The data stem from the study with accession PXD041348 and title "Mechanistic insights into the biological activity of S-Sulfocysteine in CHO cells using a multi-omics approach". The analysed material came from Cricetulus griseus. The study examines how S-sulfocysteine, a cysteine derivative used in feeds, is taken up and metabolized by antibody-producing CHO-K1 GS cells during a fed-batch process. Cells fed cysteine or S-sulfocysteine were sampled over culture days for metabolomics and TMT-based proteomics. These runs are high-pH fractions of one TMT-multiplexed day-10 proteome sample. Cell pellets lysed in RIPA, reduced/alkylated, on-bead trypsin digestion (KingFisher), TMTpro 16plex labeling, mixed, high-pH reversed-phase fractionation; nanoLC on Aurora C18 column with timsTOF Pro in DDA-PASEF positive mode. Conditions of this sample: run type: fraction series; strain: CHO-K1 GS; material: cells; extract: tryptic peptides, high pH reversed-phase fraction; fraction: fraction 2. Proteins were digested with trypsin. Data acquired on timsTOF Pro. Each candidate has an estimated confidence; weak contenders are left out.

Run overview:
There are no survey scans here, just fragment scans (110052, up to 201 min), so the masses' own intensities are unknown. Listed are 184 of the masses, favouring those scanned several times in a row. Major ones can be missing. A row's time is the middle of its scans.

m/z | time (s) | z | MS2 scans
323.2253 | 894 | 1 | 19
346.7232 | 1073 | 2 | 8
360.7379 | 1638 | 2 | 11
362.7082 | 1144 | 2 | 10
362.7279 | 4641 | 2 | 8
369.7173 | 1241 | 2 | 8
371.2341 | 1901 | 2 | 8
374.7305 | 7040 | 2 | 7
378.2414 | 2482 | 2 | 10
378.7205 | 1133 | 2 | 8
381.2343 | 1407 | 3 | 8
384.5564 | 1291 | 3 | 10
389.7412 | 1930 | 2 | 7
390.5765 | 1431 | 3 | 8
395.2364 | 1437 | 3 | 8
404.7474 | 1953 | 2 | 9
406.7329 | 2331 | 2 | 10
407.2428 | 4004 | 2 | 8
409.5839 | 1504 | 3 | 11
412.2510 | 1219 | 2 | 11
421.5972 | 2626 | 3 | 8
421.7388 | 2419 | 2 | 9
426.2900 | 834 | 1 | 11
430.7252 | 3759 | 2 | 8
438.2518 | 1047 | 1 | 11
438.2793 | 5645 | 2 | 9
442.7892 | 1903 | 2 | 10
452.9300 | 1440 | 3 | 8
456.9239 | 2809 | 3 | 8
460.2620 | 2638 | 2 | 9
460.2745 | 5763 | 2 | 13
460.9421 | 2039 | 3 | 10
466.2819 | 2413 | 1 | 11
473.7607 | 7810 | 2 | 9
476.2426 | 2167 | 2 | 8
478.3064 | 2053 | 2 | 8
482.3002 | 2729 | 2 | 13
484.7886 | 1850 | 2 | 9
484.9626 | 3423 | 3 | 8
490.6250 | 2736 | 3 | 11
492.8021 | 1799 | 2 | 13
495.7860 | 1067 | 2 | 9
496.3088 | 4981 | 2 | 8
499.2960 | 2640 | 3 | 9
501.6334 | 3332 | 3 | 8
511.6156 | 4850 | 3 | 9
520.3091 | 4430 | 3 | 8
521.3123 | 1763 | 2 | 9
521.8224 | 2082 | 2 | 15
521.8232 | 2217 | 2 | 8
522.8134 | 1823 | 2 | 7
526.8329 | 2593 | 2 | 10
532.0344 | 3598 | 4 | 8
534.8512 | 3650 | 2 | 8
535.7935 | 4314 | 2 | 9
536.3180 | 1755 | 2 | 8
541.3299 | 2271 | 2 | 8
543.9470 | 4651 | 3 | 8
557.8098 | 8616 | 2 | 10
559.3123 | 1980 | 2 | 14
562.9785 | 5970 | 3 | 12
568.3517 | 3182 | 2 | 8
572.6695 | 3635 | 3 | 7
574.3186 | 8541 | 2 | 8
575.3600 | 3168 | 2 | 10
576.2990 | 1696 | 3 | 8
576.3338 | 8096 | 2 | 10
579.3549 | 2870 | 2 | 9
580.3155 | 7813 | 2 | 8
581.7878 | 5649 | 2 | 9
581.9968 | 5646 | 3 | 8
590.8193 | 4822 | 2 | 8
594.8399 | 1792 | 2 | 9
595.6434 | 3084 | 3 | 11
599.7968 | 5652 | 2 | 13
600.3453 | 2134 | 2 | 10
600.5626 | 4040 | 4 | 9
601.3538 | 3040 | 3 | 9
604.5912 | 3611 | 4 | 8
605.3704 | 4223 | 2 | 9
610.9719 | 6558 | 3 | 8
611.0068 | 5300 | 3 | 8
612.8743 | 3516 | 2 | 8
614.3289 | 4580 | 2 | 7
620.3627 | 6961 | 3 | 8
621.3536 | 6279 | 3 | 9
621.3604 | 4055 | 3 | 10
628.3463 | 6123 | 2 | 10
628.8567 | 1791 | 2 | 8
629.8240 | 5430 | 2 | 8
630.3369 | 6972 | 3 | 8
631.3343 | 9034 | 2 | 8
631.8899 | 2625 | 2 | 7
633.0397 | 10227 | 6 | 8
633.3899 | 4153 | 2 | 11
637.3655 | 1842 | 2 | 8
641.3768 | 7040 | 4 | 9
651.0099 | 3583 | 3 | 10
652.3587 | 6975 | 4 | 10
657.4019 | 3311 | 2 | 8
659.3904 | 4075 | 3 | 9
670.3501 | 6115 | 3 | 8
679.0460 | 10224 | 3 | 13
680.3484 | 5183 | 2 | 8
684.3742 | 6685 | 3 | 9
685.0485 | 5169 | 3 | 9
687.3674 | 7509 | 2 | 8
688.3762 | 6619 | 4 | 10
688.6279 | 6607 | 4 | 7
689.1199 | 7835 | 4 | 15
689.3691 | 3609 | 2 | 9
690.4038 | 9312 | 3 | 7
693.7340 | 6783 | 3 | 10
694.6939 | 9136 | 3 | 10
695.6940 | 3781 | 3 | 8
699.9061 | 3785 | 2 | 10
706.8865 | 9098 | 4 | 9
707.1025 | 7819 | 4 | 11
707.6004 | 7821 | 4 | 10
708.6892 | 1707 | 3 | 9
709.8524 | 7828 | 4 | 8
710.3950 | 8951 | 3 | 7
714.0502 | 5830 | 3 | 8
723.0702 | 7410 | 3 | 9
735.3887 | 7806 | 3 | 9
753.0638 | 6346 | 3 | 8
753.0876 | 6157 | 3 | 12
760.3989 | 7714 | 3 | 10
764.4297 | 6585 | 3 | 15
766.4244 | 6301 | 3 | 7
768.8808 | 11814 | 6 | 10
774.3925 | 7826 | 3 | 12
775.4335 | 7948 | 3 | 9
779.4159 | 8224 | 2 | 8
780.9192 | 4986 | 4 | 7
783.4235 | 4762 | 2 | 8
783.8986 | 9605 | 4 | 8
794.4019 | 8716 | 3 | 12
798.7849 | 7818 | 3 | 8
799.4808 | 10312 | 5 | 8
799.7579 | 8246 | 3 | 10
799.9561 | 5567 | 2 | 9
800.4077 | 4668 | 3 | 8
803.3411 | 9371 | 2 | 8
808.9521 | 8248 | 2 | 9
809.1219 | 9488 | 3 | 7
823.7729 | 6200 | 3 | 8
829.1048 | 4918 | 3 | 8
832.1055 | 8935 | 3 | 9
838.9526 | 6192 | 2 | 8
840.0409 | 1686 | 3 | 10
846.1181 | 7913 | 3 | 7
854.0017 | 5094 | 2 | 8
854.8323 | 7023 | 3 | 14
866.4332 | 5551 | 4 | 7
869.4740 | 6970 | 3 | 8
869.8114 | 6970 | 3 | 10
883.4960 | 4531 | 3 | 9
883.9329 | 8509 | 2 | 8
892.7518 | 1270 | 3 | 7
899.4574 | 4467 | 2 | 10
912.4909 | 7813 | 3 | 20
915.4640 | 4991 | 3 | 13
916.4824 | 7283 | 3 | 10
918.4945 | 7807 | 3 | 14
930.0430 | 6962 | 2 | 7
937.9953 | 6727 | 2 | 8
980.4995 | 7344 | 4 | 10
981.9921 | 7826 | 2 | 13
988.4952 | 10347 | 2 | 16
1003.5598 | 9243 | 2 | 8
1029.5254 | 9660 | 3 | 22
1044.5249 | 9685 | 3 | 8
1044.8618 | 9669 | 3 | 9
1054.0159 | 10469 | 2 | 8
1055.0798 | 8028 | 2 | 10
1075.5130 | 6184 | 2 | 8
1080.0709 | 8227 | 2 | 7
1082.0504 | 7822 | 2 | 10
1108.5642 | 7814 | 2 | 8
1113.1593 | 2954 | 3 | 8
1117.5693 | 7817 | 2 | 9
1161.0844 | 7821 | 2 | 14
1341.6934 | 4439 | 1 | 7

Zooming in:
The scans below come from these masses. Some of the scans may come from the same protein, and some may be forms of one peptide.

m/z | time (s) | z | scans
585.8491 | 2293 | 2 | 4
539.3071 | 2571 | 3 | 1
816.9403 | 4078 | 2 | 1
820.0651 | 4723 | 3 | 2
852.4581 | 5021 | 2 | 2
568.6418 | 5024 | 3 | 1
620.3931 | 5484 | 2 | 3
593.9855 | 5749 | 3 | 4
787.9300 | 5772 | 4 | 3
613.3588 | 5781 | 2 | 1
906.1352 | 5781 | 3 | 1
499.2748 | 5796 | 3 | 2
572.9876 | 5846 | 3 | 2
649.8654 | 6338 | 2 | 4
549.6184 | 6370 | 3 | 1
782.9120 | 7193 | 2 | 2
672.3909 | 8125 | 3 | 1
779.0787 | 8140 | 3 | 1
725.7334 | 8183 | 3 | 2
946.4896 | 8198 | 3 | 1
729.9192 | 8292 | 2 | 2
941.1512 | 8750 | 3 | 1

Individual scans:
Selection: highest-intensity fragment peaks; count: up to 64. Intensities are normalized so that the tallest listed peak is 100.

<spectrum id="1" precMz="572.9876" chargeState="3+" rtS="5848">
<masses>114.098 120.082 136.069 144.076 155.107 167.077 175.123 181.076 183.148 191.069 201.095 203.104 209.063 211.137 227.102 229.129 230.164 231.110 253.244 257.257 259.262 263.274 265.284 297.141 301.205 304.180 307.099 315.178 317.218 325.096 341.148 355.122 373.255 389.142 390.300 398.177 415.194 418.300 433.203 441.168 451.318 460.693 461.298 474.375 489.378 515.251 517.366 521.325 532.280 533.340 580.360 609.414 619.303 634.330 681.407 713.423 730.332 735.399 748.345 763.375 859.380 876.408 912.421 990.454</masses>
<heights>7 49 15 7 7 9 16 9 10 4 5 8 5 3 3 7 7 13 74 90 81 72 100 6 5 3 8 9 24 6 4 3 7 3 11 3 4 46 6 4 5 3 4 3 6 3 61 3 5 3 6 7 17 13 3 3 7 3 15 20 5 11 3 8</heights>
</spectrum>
What each peak is:
mz,ion
433.20,y3+
532.28,y4+
619.30,y5+
748.35,y6+
876.41,y7+
990.45,y8+
418.30,b1+
517.37,b2+
415.19,y3-H2O+
515.25,y4-NH3+
730.33,y6-H2O+
859.38,y7-NH3+
390.30,a1+
489.38,a2+
Suggested sequence: (tmtpro)-LVPLNQESVEER
Probability correct: 99%
From: Nuclear pore complex protein Nup93 (Nup93, A0A8C2MRW7)

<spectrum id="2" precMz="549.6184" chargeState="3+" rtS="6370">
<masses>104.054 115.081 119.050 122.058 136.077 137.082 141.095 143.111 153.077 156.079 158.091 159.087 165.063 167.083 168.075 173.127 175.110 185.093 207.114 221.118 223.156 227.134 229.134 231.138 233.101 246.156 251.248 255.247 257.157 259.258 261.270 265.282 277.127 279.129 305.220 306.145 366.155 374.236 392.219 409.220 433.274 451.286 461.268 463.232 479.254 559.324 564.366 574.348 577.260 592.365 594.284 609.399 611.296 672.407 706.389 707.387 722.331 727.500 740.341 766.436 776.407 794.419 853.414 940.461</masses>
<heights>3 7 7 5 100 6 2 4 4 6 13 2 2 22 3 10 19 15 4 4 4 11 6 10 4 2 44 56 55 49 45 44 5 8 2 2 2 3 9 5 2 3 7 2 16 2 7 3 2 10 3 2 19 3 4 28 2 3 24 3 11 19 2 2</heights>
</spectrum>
What each peak is:
mz,ion
246.16,y2+
409.22,y3+
611.30,y5+
740.34,y6+
853.41,y7+
940.46,y8+
592.37,b3+
707.39,b4+
794.42,b5+
158.09,y1-NH3+
229.13,y2-NH3+
463.23,y4-NH3+
722.33,y6-H2O+
461.27,b2-H2O+
574.35,b3-H2O+
776.41,b5-H2O+
451.29,a2+
564.37,a3+
306.15,internal AYA
104.05,immonium M
136.08,immonium Y
137.08,immonium Y iso1
Suggested sequence: (tmtpro)-SSLDSIEMAYAR
Probability correct: 99%
From: Nuclear pore complex protein Nup93 (Nup93, A0A8C2MRW7)

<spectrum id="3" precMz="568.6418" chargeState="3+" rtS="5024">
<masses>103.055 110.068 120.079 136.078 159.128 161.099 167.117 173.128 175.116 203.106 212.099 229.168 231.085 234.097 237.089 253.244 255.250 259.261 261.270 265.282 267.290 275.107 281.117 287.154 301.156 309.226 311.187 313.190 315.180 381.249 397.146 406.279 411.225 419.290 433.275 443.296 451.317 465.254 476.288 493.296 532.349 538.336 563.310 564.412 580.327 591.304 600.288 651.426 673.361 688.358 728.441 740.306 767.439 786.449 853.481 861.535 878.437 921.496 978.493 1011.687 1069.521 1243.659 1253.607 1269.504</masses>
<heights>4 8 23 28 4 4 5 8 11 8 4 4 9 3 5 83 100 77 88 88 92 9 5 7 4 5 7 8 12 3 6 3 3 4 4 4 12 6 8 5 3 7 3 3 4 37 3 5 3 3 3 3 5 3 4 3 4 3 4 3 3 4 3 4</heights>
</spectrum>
What each peak is:
mz,ion
451.32,y1+
651.43,y3+
853.48,y5+
476.29,b3+
591.30,b4+
688.36,b5+
1253.61,b10+
563.31,a4+
136.08,immonium Y
Suggested sequence: (tmtpro)-GGGDPYSDLSK(tmtpro)
Probability correct: 90%
From: Metal transporter (A0A8C2MNS4)

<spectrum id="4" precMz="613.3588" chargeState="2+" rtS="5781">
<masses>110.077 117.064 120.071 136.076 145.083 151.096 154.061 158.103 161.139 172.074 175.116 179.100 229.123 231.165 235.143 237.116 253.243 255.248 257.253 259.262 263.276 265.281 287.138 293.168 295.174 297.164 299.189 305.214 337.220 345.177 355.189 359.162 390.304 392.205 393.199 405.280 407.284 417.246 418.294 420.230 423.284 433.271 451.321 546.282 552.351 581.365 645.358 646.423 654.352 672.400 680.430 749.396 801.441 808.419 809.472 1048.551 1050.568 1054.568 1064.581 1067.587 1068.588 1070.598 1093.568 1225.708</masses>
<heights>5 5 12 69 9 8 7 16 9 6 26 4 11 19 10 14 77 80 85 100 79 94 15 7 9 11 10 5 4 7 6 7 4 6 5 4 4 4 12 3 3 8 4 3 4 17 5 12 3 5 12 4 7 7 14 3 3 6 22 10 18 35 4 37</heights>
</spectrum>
What each peak is:
mz,ion
175.12,y1+
417.25,y3+
546.28,y4+
645.36,y5+
808.42,y6+
418.29,b1+
581.37,b2+
680.43,b3+
809.47,b4+
287.14,y2-NH3+
390.30,a1+
1225.71,p+
136.08,immonium Y
305.21,tag ion
Suggested sequence: (tmtpro)-IYVEIER
Probability correct: 95%
From: 26S proteasome non-ATPase regulatory subunit 12 (Psmd12, G3HCS4)

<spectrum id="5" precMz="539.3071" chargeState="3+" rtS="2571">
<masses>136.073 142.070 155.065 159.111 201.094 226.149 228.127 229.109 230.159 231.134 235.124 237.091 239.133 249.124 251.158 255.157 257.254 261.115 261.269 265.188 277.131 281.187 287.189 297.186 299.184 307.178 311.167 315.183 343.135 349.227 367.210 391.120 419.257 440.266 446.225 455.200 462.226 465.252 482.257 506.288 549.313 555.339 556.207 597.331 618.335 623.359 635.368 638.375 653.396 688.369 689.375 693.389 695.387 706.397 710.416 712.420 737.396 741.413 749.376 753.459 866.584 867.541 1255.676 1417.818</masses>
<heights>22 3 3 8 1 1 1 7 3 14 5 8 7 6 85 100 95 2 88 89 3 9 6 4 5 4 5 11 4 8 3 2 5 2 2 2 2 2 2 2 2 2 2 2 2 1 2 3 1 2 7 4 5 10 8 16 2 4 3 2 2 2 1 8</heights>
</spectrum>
What each peak is:
mz,ion
867.54,y4+
419.26,b1+
749.38,b4+
753.46,y3-NH3+
136.07,immonium Y
Suggested sequence: (tmtpro)-NNTDPYK(tmtpro)R
Probability correct: 80%
From: Nuclear pore complex protein Nup93 (Nup93, A0A8C2MRW7), if the peptide is right

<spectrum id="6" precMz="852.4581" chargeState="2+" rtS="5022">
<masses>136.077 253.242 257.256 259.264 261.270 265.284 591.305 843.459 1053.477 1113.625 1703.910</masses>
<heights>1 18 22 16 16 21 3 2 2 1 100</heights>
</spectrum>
What each peak is:
mz,ion
1113.63,y7+
591.31,b4+
1053.48,b8+
843.46,p-H2O++
1703.91,p+
136.08,immonium Y
Suggested sequence: (tmtpro)-GGGDPYSDLSK(tmtpro)
Probability correct: 60%
From: Metal transporter (A0A8C2MNS4), if the peptide is right

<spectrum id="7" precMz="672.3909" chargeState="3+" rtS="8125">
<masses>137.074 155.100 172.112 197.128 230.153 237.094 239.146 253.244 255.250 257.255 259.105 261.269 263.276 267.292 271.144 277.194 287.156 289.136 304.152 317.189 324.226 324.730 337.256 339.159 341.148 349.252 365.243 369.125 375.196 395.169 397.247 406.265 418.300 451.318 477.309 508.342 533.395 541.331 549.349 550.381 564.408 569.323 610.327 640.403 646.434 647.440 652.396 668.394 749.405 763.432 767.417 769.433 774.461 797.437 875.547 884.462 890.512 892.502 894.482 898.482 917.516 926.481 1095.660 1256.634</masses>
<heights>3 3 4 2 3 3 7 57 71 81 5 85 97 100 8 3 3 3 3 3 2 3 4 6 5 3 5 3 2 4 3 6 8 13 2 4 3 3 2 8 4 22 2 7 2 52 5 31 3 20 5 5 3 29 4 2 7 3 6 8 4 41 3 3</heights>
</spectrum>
What each peak is:
mz,ion
451.32,y1+
550.38,y2+
647.44,y3+
324.23,y3++
875.55,y5+
406.27,b1+
569.32,b2+
668.39,b3+
797.44,b4+
926.48,b5+
541.33,a2+
640.40,a3+
898.48,a5+
Suggested sequence: (tmtpro)-TYVEEITDLPVK(tmtpro)
Probability correct: 99%
From: 26S proteasome non-ATPase regulatory subunit 12 (Psmd12, G3HCS4)

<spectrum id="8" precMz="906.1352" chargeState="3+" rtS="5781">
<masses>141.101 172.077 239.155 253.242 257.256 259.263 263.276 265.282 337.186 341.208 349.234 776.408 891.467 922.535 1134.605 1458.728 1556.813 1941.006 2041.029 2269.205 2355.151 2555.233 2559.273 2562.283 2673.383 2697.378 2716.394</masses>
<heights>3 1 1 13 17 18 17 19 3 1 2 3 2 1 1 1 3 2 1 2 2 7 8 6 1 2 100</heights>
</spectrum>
What each peak is:
mz,ion
922.54,y5+
1556.81,y11+
1941.01,y15+
2355.15,y19+
776.41,b5+
1134.61,y7-H2O+
2716.39,p+
Suggested sequence: (tmtpro)-GSPETPATDVFSATEEGEK(tmtpro)R
Probability correct: 60%
From: 26S proteasome non-ATPase regulatory subunit 12 (Psmd12, G3HCS4), if the peptide is right

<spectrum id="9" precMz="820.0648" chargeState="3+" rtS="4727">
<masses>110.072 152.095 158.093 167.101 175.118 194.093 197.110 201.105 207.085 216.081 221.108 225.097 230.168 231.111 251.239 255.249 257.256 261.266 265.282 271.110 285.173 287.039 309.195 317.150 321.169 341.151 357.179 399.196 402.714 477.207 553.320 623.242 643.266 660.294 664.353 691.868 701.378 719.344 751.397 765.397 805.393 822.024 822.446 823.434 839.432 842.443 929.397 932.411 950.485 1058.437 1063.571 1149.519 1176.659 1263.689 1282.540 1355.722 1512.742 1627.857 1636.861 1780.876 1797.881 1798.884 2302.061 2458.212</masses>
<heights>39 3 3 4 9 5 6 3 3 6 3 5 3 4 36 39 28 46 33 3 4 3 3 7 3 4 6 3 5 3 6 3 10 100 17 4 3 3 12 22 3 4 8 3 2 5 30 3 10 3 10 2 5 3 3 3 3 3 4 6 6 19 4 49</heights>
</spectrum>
What each peak is:
mz,ion
175.12,y1+
660.29,y5+
929.40,y8+
1058.44,y9+
1282.54,y11+
664.35,b4+
751.40,b5+
950.49,b7+
1063.57,b8+
1176.66,b9+
1263.69,b10+
765.40,b12++
842.44,b14++
1798.88,b15+
158.09,y1-NH3+
643.27,y5-NH3+
805.39,b6-NH3+
691.87,b11-H2O++
1512.74,b12-NH3+
1780.88,b15-H2O+
225.10,internal SH
110.07,immonium H
Suggested sequence: (tmtpro)-SSGQSAQLLSHEPGDPPC(cam)MR
Probability correct: 99%
From: Nuclear pore complex protein Nup93 (Nup93, A0A8C2MRW7)

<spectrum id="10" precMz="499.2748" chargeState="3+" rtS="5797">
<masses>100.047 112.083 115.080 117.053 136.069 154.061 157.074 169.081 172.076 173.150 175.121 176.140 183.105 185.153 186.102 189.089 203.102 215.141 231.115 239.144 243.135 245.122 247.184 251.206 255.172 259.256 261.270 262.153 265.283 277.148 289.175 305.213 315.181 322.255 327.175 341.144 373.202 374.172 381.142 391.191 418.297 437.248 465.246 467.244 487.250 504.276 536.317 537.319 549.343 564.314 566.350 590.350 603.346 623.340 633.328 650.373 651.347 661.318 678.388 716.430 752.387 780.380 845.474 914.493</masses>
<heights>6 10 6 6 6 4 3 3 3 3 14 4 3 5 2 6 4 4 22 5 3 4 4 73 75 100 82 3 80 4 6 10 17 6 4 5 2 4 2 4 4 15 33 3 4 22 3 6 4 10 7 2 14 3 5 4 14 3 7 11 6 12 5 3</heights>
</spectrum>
What each peak is:
mz,ion
175.12,y1+
262.15,y2+
391.19,y3+
504.28,y4+
603.35,y5+
716.43,y6+
845.47,y7+
465.25,b1+
564.31,b2+
651.35,b3+
245.12,y2-NH3+
487.25,y4-NH3+
914.49,y8-H2O+
437.25,a1+
536.32,a2+
305.21,tag ion
Suggested sequence: (tmtpro)-C(cam)VSELVIESR
Probability correct: 99%
From: Nuclear pore complex protein Nup93 (Nup93, A0A8C2MRW7)

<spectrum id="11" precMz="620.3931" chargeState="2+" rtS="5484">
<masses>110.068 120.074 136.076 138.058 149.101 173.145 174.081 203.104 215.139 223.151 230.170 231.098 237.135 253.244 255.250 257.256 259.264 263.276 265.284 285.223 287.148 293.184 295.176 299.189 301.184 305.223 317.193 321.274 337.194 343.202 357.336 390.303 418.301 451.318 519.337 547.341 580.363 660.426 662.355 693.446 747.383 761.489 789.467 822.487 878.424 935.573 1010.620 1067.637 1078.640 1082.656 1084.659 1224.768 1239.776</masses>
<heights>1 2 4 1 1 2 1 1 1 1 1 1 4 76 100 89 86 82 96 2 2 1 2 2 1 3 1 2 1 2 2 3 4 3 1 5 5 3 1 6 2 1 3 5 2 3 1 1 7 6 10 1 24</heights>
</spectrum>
What each peak is: nothing assigned
Suggested sequence: no peptide assigned

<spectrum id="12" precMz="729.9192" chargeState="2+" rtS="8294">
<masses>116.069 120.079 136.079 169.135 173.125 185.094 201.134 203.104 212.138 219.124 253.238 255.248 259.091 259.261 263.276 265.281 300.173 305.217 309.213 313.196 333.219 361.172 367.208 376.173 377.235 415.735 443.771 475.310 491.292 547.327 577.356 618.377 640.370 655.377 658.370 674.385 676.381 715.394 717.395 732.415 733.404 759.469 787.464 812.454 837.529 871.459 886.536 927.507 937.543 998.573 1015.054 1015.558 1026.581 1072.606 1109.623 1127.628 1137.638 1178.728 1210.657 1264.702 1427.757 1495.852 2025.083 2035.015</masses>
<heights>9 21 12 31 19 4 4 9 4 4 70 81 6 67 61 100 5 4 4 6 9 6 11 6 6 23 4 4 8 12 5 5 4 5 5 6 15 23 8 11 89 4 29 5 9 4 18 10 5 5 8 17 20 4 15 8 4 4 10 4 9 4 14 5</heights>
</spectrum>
What each peak is: nothing assigned
Suggested sequence: no confident match

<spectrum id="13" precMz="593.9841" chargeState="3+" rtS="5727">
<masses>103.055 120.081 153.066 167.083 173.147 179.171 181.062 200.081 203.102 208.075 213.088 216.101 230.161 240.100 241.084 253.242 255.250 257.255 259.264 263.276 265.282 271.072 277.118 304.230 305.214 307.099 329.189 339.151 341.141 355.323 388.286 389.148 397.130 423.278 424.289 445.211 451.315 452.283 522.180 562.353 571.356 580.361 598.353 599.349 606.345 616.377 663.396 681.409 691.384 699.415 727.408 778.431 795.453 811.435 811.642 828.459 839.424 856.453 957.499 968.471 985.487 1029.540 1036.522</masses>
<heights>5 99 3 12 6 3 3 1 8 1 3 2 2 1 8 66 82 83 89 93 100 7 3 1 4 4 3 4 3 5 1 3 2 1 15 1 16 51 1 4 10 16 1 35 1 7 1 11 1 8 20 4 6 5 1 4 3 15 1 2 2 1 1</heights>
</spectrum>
What each peak is:
mz,ion
451.32,y1+
580.36,y2+
681.41,y3+
795.45,y4+
452.28,b1+
599.35,b2+
727.41,b3+
856.45,b4+
985.49,b5+
562.35,y2-H2O+
663.40,y3-H2O+
778.43,y4-NH3+
1036.52,y6-NH3+
839.42,b4-NH3+
968.47,b5-NH3+
424.29,a1+
571.36,a2+
699.42,a3+
828.46,a4+
957.50,a5+
120.08,immonium F
305.21,tag ion
Suggested sequence: (tmtpro)-FFQEENTEK(tmtpro)
Probability correct: 99%
From: 26S proteasome non-ATPase regulatory subunit 12 (Psmd12, G3HCS4)

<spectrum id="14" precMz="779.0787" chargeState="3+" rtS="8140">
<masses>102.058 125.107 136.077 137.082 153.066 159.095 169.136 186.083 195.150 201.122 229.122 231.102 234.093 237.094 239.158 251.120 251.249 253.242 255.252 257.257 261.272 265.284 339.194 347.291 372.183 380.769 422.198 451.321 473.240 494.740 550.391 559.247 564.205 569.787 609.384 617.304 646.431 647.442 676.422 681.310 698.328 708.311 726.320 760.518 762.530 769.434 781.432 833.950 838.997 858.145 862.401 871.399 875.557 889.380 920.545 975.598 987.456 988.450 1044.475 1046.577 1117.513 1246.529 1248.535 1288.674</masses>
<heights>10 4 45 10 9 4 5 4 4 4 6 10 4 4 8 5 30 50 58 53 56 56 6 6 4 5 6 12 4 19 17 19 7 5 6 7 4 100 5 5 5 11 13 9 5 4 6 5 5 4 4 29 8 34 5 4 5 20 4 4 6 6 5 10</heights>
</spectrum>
Compared with scan 7, this peptide measures about 320.06 Da heavier. Shared peaks include scan 7's y1+, y2+, y3+ and y5+. Shifted by that mass: that scan's b1+ to 726.32 (b3+ here), b2+ to 889.38 (b4+ here), b3+ to 988.45 (b5+ here), b4+ to 1117.51 (b6+ here), b5+ to 1246.53 (b7+ here).
What each peak is:
mz,ion
451.32,y1+
550.39,y2+
647.44,y3+
760.52,y4+
380.77,y4++
875.56,y5+
726.32,b3+
889.38,b4+
988.45,b5+
1117.51,b6+
1246.53,b7+
708.31,b3-H2O+
698.33,a3+
136.08,immonium Y
137.08,immonium Y iso1
Suggested sequence: (tmtpro)-C(cam)C(cam)TYVEEITDLPVK(tmtpro)
Probability correct: 99%
From: 26S proteasome non-ATPase regulatory subunit 12 (Psmd12, G3HCS4)

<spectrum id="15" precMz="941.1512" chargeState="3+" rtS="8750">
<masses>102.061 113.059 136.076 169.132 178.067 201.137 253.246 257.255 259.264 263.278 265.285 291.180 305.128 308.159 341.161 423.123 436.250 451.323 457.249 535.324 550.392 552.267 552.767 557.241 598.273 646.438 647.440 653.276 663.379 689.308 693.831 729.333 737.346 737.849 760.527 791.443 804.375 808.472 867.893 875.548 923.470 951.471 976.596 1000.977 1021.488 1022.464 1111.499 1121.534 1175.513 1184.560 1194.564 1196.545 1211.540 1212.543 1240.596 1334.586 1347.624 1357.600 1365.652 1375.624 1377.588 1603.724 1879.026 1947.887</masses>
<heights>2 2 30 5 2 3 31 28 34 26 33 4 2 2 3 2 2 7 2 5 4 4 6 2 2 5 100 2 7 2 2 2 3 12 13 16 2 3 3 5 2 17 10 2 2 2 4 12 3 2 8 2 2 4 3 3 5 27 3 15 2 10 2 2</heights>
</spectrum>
Compared with scan 14, this peptide measures about 486.22 Da heavier. Recurring here: that scan's y1+, y2+, y3+, y4+ and y5+. Shifted by that mass: that scan's b3+ to 1212.54 (b7+ here), b4+ to 1375.62 (b8+ here), b6+ to 1603.72 (b10+ here).
What each peak is:
mz,ion
451.32,y1+
550.39,y2+
647.44,y3+
760.53,y4+
875.55,y5+
976.60,y6+
436.25,b1+
535.32,b2+
663.38,b3+
791.44,b4+
951.47,b5+
1111.50,b6+
1212.54,b7+
1375.62,b8+
1603.72,b10+
1357.60,b8-H2O+
923.47,a5+
1184.56,a7+
1347.62,a8+
136.08,immonium Y
Suggested sequence: (tmtpro)-MVQQC(cam)C(cam)TYVEEITDLPVK(tmtpro)
Probability correct: 99%
From: 26S proteasome non-ATPase regulatory subunit 12 (Psmd12, G3HCS4)

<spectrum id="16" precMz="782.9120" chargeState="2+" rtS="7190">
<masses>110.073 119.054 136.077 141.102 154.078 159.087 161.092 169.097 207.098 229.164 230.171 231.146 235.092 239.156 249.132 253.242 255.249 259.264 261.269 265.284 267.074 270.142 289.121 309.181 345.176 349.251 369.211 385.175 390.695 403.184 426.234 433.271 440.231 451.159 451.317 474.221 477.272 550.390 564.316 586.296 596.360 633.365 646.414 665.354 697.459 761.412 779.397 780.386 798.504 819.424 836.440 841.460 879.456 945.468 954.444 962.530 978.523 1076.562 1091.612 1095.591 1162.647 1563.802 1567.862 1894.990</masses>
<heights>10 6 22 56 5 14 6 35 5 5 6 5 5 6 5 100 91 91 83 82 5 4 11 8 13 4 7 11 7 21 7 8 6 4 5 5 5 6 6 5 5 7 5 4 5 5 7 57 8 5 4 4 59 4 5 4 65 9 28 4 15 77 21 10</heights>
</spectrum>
What each peak is:
mz,ion
235.09,y2+
403.18,y4+
474.22,y5+
433.27,b1+
564.32,b2+
665.35,b3+
780.39,b4+
879.46,b5+
978.52,b6+
1091.61,b7+
1162.65,b8+
385.18,y4-H2O+
Suggested sequence: (tmtpro)-QMTDVVLAPATD
Probability correct: 99%
From: Nuclear pore complex protein Nup93 (Nup93, A0A8C2MRW7)

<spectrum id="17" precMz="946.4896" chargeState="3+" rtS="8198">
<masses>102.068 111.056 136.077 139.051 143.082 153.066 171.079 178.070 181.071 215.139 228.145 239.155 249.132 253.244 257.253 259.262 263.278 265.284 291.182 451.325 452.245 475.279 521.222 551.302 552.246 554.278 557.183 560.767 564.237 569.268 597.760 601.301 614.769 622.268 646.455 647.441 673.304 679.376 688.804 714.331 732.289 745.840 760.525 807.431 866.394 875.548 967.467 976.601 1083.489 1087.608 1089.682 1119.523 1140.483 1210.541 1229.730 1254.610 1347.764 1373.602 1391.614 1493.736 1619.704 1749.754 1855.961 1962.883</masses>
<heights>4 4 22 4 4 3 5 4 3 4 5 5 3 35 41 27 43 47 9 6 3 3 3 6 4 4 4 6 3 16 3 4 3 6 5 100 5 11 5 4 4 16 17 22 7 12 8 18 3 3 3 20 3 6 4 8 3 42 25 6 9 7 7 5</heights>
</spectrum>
Compared with scan 15, this peptide measures about 16.02 Da heavier. Recurring here: scan 15's y1+, y3+, y4+, y5+ and y6+. Shifted by that mass: that scan's b5+ to 967.47, b8+ to 1391.61, b10+ to 1619.70.
What each peak is:
mz,ion
451.33,y1+
647.44,y3+
760.53,y4+
875.55,y5+
976.60,y6+
1089.68,y7+
1347.76,y9+
452.25,b1+
679.38,b3+
807.43,b4+
967.47,b5+
1391.61,b8+
1619.70,b10+
1962.88,b13+
1210.54,b7-H2O+
1373.60,b8-H2O+
215.14,internal IT
521.22,internal YVEE
136.08,immonium Y
Suggested sequence: (tmtpro)-M(ox)VQQC(cam)C(cam)TYVEEITDLPVK(tmtpro)
Probability correct: 99%
From: 26S proteasome non-ATPase regulatory subunit 12 (Psmd12, G3HCS4)

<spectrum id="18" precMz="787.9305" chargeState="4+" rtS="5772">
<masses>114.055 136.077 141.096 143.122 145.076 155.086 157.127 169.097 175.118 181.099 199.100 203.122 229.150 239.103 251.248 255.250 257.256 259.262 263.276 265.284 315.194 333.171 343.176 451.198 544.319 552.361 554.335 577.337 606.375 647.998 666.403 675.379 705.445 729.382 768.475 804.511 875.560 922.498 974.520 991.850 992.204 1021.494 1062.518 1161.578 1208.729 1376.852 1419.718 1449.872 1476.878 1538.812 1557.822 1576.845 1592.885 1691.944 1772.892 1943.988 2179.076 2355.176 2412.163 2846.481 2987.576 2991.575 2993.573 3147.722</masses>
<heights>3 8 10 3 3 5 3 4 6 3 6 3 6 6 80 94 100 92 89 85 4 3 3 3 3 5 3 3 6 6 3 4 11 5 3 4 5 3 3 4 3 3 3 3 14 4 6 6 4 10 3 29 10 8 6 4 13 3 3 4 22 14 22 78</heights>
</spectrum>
What each peak is:
mz,ion
175.12,y1+
729.38,y10++
1772.89,y13+
2355.18,y19+
2412.16,y20+
554.34,b5++
1208.73,b6+
1592.89,b10+
1691.94,b11+
992.20,b20+++
1538.81,y11-H2O+
Suggested sequence: (tmtpro)-K(tmtpro)GSPETPATDVFSATEEGEK(tmtpro)R
Probability correct: 90%
From: 26S proteasome non-ATPase regulatory subunit 12 (Psmd12, G3HCS4)

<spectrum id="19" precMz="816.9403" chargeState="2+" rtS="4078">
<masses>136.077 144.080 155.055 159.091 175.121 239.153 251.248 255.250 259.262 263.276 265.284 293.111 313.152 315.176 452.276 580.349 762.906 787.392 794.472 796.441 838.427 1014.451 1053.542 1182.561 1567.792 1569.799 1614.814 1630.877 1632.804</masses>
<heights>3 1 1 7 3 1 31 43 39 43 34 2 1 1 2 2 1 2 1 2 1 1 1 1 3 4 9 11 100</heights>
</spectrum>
Compared with scan 13, the neutral mass is about 147.06 Da lighter. Recurring here: that scan's b1+. Shifted by that mass: that scan's b3+ to 580.35 (b2+ here), b5+ to 838.43 (b4+ here).
What each peak is:
mz,ion
1053.54,y6+
452.28,b1+
580.35,b2+
838.43,b4+
1182.56,b7+
Suggested sequence: (tmtpro)-FQEENTEK(tmtpro)
Probability correct: 70%
From: 26S proteasome non-ATPase regulatory subunit 12 (Psmd12, G3HCS4), if the peptide is right

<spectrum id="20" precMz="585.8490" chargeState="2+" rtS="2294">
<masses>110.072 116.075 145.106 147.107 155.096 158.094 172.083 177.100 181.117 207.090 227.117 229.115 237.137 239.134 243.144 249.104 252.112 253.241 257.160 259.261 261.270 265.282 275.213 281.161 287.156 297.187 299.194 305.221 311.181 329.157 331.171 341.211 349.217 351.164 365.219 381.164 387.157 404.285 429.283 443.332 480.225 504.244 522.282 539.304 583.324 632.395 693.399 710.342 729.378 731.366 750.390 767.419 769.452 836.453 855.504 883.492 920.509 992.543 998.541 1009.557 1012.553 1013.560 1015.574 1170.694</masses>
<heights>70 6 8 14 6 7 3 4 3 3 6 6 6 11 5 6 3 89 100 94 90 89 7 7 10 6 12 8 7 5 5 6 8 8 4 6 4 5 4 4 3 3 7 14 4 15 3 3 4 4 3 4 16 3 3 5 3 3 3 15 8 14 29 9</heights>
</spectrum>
What each peak is:
mz,ion
539.30,y4+
767.42,y6+
404.29,b1+
632.40,b3+
769.45,b4+
883.49,b5+
158.09,y1-NH3+
522.28,y4-NH3+
750.39,y6-NH3+
855.50,a5+
1170.69,p+
110.07,immonium H
Suggested sequence: (tmtpro)-VVEHNIR
Probability correct: 90%
From: 26S proteasome non-ATPase regulatory subunit 12 (Psmd12, G3HCS4)

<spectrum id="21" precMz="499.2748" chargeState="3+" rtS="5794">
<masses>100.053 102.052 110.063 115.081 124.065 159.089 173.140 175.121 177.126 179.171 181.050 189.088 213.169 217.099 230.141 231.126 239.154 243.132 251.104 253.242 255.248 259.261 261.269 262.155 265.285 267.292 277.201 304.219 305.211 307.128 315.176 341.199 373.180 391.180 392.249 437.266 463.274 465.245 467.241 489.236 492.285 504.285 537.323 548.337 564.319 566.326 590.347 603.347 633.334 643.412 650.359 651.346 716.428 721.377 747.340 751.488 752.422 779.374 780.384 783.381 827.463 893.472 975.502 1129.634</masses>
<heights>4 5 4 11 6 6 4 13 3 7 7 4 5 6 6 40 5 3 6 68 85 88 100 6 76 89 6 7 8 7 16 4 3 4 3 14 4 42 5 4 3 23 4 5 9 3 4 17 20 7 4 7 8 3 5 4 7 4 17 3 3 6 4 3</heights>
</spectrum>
The same precursor as scan 10 and at about the same time. Shared peaks include that scan's b1+, b2+, b3+, y1+, y2+, y4+, y5+ and y6+.
What each peak is:
mz,ion
175.12,y1+
262.16,y2+
504.29,y4+
603.35,y5+
716.43,y6+
465.25,b1+
564.32,b2+
651.35,b3+
780.38,b4+
893.47,b5+
373.18,y3-H2O+
827.46,y7-H2O+
633.33,b3-H2O+
Suggested sequence: (tmtpro)-C(cam)VSELVIESR
Probability correct: 99%
From: Nuclear pore complex protein Nup93 (Nup93, A0A8C2MRW7)

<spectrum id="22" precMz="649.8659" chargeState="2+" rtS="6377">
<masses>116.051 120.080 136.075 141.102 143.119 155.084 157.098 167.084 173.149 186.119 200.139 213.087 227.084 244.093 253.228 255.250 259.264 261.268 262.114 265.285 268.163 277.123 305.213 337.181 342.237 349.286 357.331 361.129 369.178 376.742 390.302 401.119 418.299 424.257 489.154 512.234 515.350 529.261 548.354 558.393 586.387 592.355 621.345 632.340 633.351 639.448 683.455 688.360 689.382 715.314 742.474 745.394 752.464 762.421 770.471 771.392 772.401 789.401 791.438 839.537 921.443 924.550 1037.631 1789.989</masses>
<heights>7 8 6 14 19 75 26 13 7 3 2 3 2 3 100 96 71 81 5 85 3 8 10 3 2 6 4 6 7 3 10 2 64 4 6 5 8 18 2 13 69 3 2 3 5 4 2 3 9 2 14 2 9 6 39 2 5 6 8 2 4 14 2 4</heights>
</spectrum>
What each peak is:
mz,ion
529.26,y5+
418.30,b1+
515.35,b2+
586.39,b3+
770.47,b5+
924.55,b7+
1037.63,b8+
244.09,y2-H2O+
512.23,y5-NH3+
752.46,b5-H2O+
390.30,a1+
558.39,a3+
742.47,a5+
268.16,internal PGL
305.21,tag ion
Suggested sequence: (tmtpro)-LPAPSPGLQD
Probability correct: 99%
From: Nuclear pore complex protein Nup93 (Nup93, A0A8C2MRW7)

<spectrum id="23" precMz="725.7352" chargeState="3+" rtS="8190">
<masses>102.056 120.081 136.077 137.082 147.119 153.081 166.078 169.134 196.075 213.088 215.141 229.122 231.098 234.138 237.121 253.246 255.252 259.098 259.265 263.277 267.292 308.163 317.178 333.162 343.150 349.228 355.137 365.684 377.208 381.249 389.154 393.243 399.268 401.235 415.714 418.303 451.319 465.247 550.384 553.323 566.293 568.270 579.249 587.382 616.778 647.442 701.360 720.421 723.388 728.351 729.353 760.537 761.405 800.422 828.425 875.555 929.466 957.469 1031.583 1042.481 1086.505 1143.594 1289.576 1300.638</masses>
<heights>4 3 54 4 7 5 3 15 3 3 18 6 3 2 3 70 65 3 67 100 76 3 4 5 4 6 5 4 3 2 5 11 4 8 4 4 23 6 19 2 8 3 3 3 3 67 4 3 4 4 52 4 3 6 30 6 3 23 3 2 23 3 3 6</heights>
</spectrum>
Relative to scan 14, the neutral mass is about 160.03 Da lighter. The peaks in common include that scan's y1+, y2+, y3+ and y5+. Moved by the same mass: that scan's b3+ to 566.29 (b2+ here), b4+ to 729.35 (b3+ here), b5+ to 828.43 (b4+ here), b6+ to 957.47 (b5+ here), b7+ to 1086.51 (b6+ here).
What each peak is:
mz,ion
451.32,y1+
550.38,y2+
647.44,y3+
760.54,y4+
875.56,y5+
465.25,b1+
566.29,b2+
729.35,b3+
828.43,b4+
957.47,b5+
1086.51,b6+
1300.64,b8+
701.36,a3+
102.06,immonium E
136.08,immonium Y
137.08,immonium Y iso1
Suggested sequence: (tmtpro)-C(cam)TYVEEITDLPVK(tmtpro)
Probability correct: 99%
From: 26S proteasome non-ATPase regulatory subunit 12 (Psmd12, G3HCS4)

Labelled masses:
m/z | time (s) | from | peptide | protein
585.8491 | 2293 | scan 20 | (tmtpro)-VVEHNIR | Psmd12
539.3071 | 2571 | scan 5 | (tmtpro)-NNTDPYK(tmtpro)R (uncertain) | Nup93, if the peptide is right
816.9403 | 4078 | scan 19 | (tmtpro)-FQEENTEK(tmtpro) (uncertain) | Psmd12, if the peptide is right
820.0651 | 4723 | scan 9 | (tmtpro)-SSGQSAQLLSHEPGDPPC(cam)MR | Nup93
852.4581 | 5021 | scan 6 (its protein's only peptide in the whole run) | (tmtpro)-GGGDPYSDLSK(tmtpro) (uncertain) | Metal transporter (A0A8C2MNS4), if the peptide is right (rests on one peptide)
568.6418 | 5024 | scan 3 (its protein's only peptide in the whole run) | (tmtpro)-GGGDPYSDLSK(tmtpro) | Metal transporter (A0A8C2MNS4) (rests on one peptide)
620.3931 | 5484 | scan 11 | unassigned | -
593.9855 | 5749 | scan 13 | (tmtpro)-FFQEENTEK(tmtpro) | Psmd12
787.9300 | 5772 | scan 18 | (tmtpro)-K(tmtpro)GSPETPATDVFSATEEGEK(tmtpro)R | Psmd12
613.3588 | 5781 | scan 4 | (tmtpro)-IYVEIER | Psmd12
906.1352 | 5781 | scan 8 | (tmtpro)-GSPETPATDVFSATEEGEK(tmtpro)R (uncertain) | Psmd12, if the peptide is right
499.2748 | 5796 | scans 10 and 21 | (tmtpro)-C(cam)VSELVIESR | Nup93
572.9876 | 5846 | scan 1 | (tmtpro)-LVPLNQESVEER | Nup93
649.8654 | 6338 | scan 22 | (tmtpro)-LPAPSPGLQD | Nup93
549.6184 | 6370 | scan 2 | (tmtpro)-SSLDSIEMAYAR | Nup93
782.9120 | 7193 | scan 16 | (tmtpro)-QMTDVVLAPATD | Nup93
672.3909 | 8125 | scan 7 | (tmtpro)-TYVEEITDLPVK(tmtpro) | Psmd12
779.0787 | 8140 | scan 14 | (tmtpro)-C(cam)C(cam)TYVEEITDLPVK(tmtpro) | Psmd12
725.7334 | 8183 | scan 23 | (tmtpro)-C(cam)TYVEEITDLPVK(tmtpro) | Psmd12
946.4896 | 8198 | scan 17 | (tmtpro)-M(ox)VQQC(cam)C(cam)TYVEEITDLPVK(tmtpro) | Psmd12
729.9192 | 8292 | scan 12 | unassigned | -
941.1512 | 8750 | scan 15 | (tmtpro)-MVQQC(cam)C(cam)TYVEEITDLPVK(tmtpro) | Psmd12

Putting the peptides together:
- Scans 1, 2, 9, 10, 16, 21 and 22: 6 peptides of Nuclear pore complex protein Nup93 (Nup93, A0A8C2MRW7). These scans cover residues 176-187, 229-240, 301-310, 505-524, 569-578 and 719-730 of its 819 residues. Scan 5 may belong here too.
- Scans 4, 7, 13, 14, 15, 17, 18, 20 and 23: 8 peptides of 26S proteasome non-ATPase regulatory subunit 12 (Psmd12, G3HCS4). These scans cover residues 104-121, 136-142, 213-221, 330-350 and 358-364 of its 456 residues. Scans 8 and 19 may belong here too.